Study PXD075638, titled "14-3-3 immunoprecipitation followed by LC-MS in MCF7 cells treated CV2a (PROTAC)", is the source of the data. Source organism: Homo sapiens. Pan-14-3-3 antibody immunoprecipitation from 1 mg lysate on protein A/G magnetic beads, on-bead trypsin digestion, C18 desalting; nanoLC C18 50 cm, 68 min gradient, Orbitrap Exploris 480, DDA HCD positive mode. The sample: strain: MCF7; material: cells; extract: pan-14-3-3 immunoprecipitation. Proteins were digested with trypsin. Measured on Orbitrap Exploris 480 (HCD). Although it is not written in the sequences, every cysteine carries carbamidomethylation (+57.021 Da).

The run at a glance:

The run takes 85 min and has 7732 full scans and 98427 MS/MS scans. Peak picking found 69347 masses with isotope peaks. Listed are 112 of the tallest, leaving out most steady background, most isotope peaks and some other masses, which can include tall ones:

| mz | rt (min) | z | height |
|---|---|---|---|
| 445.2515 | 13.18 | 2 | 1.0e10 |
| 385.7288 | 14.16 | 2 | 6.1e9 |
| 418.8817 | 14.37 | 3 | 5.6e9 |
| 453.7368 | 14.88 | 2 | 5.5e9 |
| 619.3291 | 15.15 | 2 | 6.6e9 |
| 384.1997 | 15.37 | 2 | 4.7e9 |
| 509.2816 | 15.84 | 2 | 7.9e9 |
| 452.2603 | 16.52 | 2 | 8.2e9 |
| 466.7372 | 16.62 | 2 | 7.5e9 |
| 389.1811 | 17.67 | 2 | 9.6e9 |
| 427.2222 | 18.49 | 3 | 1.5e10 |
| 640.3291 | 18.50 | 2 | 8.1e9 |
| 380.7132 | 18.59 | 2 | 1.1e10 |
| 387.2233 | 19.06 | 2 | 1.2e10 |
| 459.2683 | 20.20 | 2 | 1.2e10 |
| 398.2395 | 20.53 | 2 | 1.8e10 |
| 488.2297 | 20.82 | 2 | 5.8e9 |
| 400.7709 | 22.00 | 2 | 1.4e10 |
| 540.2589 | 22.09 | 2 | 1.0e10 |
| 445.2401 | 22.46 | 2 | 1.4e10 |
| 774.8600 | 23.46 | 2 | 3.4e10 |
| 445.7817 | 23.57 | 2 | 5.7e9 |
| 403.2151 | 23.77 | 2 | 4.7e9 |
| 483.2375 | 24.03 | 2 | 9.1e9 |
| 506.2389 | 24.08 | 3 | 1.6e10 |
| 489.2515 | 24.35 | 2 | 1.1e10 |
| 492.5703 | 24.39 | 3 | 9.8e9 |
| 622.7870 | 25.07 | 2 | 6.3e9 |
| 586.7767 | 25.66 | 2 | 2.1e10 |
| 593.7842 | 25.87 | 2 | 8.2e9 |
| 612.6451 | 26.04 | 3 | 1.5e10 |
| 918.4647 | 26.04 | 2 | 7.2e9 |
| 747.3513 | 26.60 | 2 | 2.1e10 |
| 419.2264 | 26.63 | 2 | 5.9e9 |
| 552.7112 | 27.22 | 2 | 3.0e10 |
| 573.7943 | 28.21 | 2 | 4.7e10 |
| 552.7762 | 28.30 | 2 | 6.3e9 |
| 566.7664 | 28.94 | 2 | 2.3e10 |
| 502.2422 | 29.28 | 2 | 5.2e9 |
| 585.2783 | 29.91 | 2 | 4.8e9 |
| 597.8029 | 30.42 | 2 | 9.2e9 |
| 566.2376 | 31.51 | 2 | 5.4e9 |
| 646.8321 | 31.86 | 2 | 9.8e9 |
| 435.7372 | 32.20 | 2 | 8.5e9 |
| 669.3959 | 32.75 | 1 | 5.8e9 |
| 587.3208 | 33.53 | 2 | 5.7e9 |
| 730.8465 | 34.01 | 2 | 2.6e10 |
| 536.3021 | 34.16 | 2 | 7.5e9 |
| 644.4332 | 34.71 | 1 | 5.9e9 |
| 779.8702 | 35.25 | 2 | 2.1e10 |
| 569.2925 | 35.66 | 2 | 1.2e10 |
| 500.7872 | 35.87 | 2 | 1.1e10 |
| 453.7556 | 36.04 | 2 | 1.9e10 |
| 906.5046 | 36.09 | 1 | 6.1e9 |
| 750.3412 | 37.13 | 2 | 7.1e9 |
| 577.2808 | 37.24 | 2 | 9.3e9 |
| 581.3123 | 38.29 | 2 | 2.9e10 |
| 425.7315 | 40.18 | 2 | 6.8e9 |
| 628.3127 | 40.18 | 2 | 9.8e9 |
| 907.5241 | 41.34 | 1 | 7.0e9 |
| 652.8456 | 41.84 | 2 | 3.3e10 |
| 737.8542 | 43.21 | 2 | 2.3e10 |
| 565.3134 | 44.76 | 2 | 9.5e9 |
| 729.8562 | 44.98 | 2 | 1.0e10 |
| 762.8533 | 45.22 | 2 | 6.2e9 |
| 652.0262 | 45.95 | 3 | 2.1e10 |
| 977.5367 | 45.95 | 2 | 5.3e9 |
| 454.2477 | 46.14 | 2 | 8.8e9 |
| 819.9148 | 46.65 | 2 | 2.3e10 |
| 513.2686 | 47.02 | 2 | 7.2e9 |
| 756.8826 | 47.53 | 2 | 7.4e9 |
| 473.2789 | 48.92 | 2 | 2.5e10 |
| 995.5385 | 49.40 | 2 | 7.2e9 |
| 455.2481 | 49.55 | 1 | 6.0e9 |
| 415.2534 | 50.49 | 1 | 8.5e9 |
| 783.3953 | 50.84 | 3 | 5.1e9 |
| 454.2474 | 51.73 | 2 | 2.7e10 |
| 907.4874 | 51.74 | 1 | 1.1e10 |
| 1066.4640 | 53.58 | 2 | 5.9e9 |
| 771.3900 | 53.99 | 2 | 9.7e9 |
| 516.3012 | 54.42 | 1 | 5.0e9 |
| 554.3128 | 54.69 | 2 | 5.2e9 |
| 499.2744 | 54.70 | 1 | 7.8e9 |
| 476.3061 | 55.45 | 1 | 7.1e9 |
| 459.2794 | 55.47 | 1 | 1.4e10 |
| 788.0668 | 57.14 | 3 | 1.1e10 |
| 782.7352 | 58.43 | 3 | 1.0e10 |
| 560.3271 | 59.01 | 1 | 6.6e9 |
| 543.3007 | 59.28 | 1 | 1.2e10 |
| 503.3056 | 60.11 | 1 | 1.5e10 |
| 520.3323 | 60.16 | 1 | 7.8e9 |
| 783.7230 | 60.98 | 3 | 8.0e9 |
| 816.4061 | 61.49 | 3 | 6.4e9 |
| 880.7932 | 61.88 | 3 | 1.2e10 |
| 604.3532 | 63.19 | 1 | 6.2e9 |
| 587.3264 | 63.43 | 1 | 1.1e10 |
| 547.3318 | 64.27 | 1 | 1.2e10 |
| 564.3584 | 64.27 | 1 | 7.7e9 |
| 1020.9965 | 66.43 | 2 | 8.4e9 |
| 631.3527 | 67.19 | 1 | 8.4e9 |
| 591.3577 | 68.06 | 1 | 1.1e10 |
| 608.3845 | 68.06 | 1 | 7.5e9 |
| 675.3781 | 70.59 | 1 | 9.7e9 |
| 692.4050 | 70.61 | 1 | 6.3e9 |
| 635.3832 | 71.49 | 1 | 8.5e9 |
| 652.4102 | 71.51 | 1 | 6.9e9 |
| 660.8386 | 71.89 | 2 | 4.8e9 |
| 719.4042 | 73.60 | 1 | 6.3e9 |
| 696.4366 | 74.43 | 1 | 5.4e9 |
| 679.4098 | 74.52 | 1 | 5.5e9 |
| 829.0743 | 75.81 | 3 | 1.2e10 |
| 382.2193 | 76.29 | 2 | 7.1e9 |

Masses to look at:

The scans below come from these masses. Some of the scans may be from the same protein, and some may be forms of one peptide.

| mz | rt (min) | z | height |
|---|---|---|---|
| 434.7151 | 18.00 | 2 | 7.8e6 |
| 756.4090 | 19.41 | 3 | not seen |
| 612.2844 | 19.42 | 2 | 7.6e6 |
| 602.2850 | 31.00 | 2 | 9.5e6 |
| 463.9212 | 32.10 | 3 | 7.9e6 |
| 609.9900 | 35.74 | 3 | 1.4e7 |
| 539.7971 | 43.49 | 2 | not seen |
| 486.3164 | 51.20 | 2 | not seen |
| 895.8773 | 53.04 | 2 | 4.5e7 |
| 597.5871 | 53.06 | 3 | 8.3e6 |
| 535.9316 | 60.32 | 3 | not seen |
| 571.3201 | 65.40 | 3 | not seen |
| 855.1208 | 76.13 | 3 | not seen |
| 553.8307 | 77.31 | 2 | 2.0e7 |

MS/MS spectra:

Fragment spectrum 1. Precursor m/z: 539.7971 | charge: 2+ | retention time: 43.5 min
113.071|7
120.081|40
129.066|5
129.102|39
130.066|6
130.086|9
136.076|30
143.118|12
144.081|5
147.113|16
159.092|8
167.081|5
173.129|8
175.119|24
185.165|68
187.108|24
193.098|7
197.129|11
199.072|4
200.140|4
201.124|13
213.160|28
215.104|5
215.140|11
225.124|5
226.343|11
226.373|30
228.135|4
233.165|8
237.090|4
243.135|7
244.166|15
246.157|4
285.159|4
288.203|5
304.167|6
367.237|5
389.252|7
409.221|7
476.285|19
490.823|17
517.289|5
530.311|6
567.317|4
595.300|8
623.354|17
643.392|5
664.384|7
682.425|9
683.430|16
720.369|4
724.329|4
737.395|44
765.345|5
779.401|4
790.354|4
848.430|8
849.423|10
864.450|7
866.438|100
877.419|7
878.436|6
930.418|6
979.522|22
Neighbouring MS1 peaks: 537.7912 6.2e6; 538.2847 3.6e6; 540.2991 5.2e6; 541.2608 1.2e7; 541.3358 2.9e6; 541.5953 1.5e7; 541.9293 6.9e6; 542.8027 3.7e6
Sequences that fit: {"VLENFSTLR": 0.99}
From: E3 ubiquitin-protein ligase TRIM37 (TRIM37, O94972)
Peaks accounted for: 175.12 y1, 288.20 y2, 389.25 y3, 476.29 y4, 623.35 y5, 737.40 y6, 866.44 y7, 979.52 y8, 213.16 b2, 720.37 y6-NH3, 848.43 y7-H2O, 185.17 a2, 197.13 internal TL-H2O, 215.14 internal TL, 225.12 internal LE-H2O, 243.14 internal LE, 120.08 imm F

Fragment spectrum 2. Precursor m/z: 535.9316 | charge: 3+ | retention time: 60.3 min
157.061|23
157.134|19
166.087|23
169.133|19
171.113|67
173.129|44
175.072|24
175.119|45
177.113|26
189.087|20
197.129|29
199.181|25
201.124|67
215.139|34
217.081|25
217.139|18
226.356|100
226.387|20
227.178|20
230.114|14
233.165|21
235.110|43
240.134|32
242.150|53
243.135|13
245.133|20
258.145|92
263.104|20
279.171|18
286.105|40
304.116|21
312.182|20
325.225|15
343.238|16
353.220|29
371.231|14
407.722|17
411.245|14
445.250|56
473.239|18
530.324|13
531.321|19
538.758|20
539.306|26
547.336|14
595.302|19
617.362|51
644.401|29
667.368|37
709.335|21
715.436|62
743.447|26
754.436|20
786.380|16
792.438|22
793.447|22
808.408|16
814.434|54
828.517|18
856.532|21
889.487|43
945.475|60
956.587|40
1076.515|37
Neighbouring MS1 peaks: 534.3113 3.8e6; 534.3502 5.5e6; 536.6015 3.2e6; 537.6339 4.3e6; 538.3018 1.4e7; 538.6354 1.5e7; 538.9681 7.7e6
Sequences that fit: {"SSEILMMFQQVHR": 0.90}
From: E3 ubiquitin-protein ligase TRIM37 (TRIM37, O94972)
Peaks accounted for: 175.12 y1, 312.18 y2, 411.25 y3, 539.31 y4, 667.37 y5, 814.43 y6, 407.72 y6++, 945.48 y7, 473.24 y7++, 1076.52 y8, 538.76 y8++, 595.30 y9++, 175.07 b2, 304.12 b3, 157.06 b2-H2O, 286.11 b3-H2O

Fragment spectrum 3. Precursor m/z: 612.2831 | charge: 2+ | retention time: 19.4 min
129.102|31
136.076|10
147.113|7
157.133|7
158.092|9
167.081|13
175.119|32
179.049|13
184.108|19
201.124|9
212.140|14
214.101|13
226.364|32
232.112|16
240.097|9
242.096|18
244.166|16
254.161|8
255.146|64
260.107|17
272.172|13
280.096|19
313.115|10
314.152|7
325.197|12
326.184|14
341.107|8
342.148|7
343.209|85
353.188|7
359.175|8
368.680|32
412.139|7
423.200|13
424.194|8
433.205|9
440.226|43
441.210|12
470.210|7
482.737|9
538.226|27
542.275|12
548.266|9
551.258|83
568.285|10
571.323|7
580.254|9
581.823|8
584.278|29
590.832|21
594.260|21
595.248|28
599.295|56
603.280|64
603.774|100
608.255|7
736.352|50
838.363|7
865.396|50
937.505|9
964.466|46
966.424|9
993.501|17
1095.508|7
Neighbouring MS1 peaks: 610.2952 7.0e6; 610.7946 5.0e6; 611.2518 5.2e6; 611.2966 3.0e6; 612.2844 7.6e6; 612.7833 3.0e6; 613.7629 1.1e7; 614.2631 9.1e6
Sequences that fit: {"QMVEHGGFYR": 0.99}
From: Cytoplasmic dynein 1 heavy chain 1 (DYNC1H1, Q14204)
Peaks accounted for: 175.12 y1, 542.28 y4, 599.30 y5, 736.35 y6, 368.68 y6++, 865.40 y7, 433.21 y7++, 964.47 y8, 482.74 y8++, 1095.51 y9, 260.11 b2, 359.18 b3, 158.09 y1-NH3, 424.19 y7-H2O++, 242.10 b2-H2O, 342.15 b3-NH3, 470.21 b4-H2O, 608.26 b5-NH3, 232.11 a2, 603.28 prec-H2O++, 603.77 prec-NH3++, 423.20 internal VEHG, 136.08 imm Y

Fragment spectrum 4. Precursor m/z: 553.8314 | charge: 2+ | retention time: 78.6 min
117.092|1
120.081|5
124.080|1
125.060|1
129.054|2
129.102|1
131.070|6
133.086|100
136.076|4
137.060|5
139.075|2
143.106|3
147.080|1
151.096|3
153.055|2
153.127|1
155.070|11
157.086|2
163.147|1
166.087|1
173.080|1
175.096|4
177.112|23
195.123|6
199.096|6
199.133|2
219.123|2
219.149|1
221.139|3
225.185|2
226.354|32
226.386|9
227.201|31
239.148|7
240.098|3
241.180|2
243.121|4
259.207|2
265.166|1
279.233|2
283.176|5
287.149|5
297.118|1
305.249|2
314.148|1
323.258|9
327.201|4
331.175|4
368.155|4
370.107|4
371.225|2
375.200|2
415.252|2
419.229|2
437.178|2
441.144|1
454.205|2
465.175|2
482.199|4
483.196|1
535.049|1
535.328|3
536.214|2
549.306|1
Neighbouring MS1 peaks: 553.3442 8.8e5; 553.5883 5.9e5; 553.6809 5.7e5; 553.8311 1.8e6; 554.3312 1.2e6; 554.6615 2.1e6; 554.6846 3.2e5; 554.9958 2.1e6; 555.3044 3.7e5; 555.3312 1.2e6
Sequences that fit: unassigned

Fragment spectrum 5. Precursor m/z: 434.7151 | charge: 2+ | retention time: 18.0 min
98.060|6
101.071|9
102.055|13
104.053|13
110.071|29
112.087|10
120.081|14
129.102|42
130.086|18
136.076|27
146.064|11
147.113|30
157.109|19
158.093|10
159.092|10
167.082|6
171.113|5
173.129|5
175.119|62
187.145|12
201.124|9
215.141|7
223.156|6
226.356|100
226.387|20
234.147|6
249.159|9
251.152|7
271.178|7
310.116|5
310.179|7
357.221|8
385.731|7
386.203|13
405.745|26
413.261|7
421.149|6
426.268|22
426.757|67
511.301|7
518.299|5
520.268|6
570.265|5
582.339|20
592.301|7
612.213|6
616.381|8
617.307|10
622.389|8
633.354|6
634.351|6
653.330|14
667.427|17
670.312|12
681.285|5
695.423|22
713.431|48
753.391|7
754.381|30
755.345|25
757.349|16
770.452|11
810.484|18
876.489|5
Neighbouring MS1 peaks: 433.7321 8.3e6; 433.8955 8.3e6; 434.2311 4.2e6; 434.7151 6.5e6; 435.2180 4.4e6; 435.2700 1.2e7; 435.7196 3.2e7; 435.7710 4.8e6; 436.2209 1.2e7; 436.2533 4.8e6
Sequences that fit: {"LGQYMEK": 0.50, "other": 0.50}
From: Extended synaptotagmin-1 (ESYT1, Q9BSJ8), if the peptide is right
Peaks accounted for: 147.11 y1, 570.27 y4, 755.35 y6, 171.11 b2, 129.10 y1-H2O, 130.09 y1-NH3, 681.29 y5-NH3, 271.18 a3, 101.07 imm Q, 102.06 imm E, 104.05 imm M, 136.08 imm Y

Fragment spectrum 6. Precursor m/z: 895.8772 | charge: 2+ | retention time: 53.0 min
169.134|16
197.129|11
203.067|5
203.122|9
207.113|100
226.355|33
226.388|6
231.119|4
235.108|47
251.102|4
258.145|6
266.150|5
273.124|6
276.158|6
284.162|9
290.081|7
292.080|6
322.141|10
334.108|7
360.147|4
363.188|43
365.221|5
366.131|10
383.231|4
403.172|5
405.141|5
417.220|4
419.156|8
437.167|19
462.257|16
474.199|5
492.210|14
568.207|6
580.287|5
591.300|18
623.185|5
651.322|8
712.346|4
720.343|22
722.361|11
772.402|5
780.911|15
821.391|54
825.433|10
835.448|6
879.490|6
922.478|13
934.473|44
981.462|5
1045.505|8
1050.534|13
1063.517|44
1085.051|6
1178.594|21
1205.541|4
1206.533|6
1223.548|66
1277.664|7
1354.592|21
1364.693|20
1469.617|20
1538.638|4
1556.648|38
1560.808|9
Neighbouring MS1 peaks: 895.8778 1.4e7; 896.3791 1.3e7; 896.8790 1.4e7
Sequences that fit: {"AYSDMCELTEEVSEK": 0.99}
From: Regulator of microtubule dynamics protein 3 (RMDN3, Q96TC7)
Peaks accounted for: 276.16 y2, 363.19 y3, 462.26 y4, 591.30 y5, 720.34 y6, 821.39 y7, 934.47 y8, 1063.52 y9, 1223.55 y10, 1354.59 y11, 1469.62 y12, 1556.65 y13, 235.11 b2, 322.14 b3, 437.17 b4, 568.21 b5, 258.15 y2-H2O, 1045.51 y9-H2O, 1205.54 y10-H2O, 1538.64 y13-H2O, 419.16 b4-H2O, 207.11 a2, 203.07 internal SD, 251.10 internal YS, 290.08 internal CE, 292.08 internal MC, 334.11 internal SDM, 366.13 internal YSD
Probably mixed in: MVPVSVQQSLAAYNQR (2+), giving 417.22 y3, 580.29 y4, 651.32 y5, 722.36 y6, 835.45 y7, 922.48 y8, 1050.53 y9, 1178.59 y10, 1277.66 y11, 1364.69 y12, 1560.81 y14

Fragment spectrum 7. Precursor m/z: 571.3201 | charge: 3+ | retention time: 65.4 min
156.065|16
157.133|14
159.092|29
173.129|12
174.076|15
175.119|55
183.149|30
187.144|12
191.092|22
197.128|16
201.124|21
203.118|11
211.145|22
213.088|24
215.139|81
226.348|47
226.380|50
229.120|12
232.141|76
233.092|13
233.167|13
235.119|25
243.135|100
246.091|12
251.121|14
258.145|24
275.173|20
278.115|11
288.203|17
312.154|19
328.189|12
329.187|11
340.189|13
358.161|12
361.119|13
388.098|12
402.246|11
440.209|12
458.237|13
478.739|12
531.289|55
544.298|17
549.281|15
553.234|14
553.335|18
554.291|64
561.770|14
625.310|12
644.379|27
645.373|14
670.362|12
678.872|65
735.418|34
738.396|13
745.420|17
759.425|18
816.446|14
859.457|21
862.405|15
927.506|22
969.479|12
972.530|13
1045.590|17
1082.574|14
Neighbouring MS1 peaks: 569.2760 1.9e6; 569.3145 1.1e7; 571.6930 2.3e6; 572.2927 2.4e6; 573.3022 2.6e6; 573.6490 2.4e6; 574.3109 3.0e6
Sequences that fit: {"LELPDVTKEDLAIQK": 0.75, "other": 0.25}
From: Regulator of microtubule dynamics protein 3 (RMDN3, Q96TC7), if the peptide is right
Peaks accounted for: 275.17 y2, 816.45 y7, 1045.59 y9, 678.87 y12++, 735.42 y13++, 243.14 b2, 258.15 y2-NH3, 670.36 y12-NH3++, 215.14 a2, 312.15 internal PDV, 340.19 internal ELP, 358.16 internal EDL

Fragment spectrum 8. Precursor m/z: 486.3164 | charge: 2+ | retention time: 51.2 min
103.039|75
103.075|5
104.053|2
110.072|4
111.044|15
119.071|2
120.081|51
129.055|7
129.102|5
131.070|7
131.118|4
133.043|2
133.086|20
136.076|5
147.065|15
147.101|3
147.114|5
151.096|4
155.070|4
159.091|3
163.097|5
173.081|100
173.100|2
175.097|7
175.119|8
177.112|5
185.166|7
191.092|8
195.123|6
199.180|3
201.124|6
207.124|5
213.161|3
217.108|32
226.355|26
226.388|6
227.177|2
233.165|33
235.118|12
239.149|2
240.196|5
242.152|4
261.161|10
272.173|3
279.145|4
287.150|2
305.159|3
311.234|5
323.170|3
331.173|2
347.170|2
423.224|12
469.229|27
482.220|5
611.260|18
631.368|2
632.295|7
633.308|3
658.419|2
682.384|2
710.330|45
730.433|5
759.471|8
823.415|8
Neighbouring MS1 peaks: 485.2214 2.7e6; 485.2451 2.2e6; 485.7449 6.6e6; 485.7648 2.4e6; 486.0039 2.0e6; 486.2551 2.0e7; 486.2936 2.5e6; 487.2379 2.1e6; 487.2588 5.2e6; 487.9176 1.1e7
Sequences that fit: none found

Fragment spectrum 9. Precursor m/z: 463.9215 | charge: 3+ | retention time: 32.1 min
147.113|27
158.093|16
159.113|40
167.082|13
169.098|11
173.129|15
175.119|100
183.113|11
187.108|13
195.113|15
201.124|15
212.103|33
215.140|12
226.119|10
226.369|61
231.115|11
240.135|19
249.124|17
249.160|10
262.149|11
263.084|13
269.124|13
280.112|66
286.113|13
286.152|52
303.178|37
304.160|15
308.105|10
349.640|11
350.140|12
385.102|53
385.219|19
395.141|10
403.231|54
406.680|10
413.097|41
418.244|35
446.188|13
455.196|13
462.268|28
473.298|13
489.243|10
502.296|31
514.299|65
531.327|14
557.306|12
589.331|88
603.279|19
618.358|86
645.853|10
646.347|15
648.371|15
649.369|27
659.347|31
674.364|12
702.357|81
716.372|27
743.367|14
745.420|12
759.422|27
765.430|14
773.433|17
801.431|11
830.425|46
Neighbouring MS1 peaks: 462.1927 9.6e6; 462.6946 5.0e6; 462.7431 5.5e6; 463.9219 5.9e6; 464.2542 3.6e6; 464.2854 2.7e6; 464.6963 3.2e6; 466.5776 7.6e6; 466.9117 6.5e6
Sequences that fit: {"ERVPYGVSVVER": 0.99}
From: Protein FAM110A (FAM110A, Q9BQ89)
Peaks accounted for: 175.12 y1, 304.16 y2, 403.23 y3, 502.30 y4, 589.33 y5, 745.42 y7, 286.15 b2, 385.22 b3, 702.36 b6, 801.43 b7, 158.09 y1-NH3, 269.12 b2-NH3, 674.36 a6, 773.43 a7

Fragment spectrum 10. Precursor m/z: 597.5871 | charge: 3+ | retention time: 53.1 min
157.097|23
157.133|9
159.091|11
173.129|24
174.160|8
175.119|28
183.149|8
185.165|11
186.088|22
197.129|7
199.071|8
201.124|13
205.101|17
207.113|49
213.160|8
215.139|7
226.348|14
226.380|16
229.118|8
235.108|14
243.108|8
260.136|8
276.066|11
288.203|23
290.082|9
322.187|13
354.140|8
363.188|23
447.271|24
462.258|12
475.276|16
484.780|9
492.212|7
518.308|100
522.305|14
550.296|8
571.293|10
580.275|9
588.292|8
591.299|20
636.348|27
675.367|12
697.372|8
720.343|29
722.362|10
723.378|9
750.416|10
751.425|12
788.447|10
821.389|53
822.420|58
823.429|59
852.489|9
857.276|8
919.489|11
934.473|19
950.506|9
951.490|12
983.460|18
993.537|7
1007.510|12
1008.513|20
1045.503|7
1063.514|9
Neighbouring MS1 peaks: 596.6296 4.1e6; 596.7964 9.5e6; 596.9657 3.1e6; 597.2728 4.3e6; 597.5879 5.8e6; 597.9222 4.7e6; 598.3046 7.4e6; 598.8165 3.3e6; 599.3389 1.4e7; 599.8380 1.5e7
Same neutral mass as scan 6, in a different charge state and at about the same time. Shared peaks include that scan's b2, y3, y4, y5, y6, y7, y8 and y9.
Sequences that fit: {"AYSDMCELTEEVSEK": 0.99}
From: Regulator of microtubule dynamics protein 3 (RMDN3, Q96TC7)
Peaks accounted for: 363.19 y3, 462.26 y4, 591.30 y5, 720.34 y6, 821.39 y7, 934.47 y8, 1063.51 y9, 235.11 b2, 857.28 b7, 1045.50 y9-H2O, 207.11 a2

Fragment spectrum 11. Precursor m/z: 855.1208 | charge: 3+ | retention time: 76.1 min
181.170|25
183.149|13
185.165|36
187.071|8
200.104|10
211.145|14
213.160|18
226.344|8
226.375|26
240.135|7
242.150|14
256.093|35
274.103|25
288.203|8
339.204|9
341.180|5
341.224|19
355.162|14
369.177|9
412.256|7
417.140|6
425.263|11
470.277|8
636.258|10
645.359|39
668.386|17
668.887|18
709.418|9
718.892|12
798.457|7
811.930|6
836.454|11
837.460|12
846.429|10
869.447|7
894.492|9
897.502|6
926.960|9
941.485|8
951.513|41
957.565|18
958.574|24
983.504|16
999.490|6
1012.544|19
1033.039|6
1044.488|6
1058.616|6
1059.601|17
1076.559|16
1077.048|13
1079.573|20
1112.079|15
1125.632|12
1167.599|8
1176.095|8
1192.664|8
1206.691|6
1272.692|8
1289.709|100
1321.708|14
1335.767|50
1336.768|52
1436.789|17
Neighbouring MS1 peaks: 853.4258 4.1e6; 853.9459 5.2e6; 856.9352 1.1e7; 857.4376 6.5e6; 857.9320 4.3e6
Sequences that fit: {"VLQASVLDDWFPLQGGQGQVHLR": 0.99}
From: Extended synaptotagmin-1 (ESYT1, Q9BSJ8)
Peaks accounted for: 288.20 y2, 425.26 y3, 709.42 y6, 894.49 y8, 951.51 y9, 1079.57 y10, 1192.66 y11, 1289.71 y12, 645.36 y12++, 1436.79 y13, 718.89 y13++, 811.93 y14++, 869.45 y15++, 926.96 y16++, 983.50 y17++, 1033.04 y18++, 1076.56 y19++, 1112.08 y20++, 1176.10 y21++, 213.16 b2, 412.26 b4, 1272.69 y12-NH3, 1167.60 y21-NH3++, 185.17 a2, 183.15 internal PL-CO, 200.10 internal QA, 211.15 internal PL, 242.15 internal LQ, 339.20 internal PLQ, 417.14 internal DDW

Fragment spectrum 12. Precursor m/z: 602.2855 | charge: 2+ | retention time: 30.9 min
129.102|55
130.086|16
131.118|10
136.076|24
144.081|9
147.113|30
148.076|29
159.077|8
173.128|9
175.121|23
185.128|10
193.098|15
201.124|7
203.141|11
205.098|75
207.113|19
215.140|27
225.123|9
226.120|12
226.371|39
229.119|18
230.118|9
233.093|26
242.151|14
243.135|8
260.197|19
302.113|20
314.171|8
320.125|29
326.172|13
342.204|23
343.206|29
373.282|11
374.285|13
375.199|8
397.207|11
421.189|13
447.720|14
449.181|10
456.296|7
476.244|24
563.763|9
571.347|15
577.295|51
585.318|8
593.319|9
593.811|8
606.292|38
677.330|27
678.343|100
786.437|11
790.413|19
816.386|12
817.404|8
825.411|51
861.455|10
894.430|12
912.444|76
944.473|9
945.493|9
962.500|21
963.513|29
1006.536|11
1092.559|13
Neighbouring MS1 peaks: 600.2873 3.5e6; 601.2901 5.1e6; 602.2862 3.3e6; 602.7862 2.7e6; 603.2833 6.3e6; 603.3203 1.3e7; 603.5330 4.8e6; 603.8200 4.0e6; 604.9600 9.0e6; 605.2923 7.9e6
Sequences that fit: no peptide assigned

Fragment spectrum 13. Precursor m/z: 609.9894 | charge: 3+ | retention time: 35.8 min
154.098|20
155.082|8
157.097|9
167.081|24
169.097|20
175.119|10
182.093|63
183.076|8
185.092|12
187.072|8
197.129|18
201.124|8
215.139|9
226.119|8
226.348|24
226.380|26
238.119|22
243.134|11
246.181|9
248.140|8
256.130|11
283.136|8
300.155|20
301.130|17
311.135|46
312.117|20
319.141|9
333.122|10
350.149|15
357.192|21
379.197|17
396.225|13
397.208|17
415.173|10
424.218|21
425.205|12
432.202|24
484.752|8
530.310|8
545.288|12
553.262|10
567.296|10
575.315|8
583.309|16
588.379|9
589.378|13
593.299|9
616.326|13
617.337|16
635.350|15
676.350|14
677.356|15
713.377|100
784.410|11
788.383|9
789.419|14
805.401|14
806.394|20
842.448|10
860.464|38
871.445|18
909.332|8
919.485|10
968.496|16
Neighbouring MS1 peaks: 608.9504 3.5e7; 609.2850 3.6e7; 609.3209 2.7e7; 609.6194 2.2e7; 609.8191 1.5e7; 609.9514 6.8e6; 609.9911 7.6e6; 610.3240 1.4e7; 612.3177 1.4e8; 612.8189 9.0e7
Sequences that fit: {"PVHTLSPGAPSAPALPCR": 0.99}
From: Protein FAM110A (FAM110A, Q9BQ89)
Peaks accounted for: 175.12 y1, 432.20 y3, 545.29 y4, 616.33 y5, 713.38 y6, 357.19 y6++, 784.41 y7, 871.45 y8, 968.50 y9, 484.75 y9++, 197.13 b2, 635.35 b6, 789.42 b8, 860.46 b9, 415.17 y3-NH3, 300.16 y5-NH3++, 530.31 b5-H2O, 617.34 b6-H2O, 842.45 b9-H2O, 226.12 internal PGA, 238.12 internal APS-H2O, 256.13 internal APS, 424.22 internal PSAPA

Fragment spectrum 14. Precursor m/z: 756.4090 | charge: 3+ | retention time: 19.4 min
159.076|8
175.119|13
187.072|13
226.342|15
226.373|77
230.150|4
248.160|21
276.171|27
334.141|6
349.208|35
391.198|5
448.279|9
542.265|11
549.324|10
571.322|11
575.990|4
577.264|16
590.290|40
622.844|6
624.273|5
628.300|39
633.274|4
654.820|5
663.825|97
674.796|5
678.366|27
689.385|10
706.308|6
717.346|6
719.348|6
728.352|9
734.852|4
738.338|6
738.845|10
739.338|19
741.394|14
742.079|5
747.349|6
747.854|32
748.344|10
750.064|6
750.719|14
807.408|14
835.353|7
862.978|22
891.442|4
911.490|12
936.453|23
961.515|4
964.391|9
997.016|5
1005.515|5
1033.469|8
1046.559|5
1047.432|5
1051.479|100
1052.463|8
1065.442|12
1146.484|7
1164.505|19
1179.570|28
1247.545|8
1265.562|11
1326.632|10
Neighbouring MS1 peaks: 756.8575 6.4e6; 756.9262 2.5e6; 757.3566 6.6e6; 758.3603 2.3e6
Sequences that fit: {"AEGAGRPPPATPPRPPPSTSAVR via the M+1 peak": 0.85, "other": 0.15}
From: Protein FAM110A (FAM110A, Q9BQ89)
Peaks accounted for: 175.12 y1, 911.49 y9, 862.98 y17++, 689.39 y21+++, 542.27 b6, 1005.52 b11, 678.37 b14++, 961.52 b20++, 997.02 b21++, 1046.56 b22++, 622.84 y12-NH3++, 719.35 b8-NH3, 750.06 prec-H2O+++

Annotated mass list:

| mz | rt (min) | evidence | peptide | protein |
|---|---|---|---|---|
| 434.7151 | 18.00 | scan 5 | LGQYMEK (uncertain) | ESYT1, if the peptide is right |
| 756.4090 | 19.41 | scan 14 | AEGAGRPPPATPPRPPPSTSAVR via the M+1 peak | FAM110A |
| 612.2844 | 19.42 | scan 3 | QMVEHGGFYR | DYNC1H1 |
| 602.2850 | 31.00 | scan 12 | no label | - |
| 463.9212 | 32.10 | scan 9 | ERVPYGVSVVER | FAM110A |
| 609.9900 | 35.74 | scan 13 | PVHTLSPGAPSAPALPCR | FAM110A |
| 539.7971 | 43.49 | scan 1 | VLENFSTLR | TRIM37 |
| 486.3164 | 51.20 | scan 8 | no label | - |
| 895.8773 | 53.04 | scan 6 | AYSDMCELTEEVSEK | RMDN3 |
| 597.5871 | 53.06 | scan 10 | AYSDMCELTEEVSEK | RMDN3 |
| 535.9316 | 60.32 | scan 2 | SSEILMMFQQVHR | TRIM37 |
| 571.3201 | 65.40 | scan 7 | LELPDVTKEDLAIQK (uncertain) | RMDN3, if the peptide is right |
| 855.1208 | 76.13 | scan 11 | VLQASVLDDWFPLQGGQGQVHLR | ESYT1 |
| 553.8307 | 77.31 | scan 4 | no label | - |

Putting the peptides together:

- Scans 1 and 2: 2 peptides of E3 ubiquitin-protein ligase TRIM37 (TRIM37, O94972). These scans cover residues 241-253 and 282-290 of its 964 residues.
- Scans 9, 13 and 14: 3 peptides of Protein FAM110A (FAM110A, Q9BQ89). These scans cover residues 2-19, 130-152 and 262-273 of its 295 residues.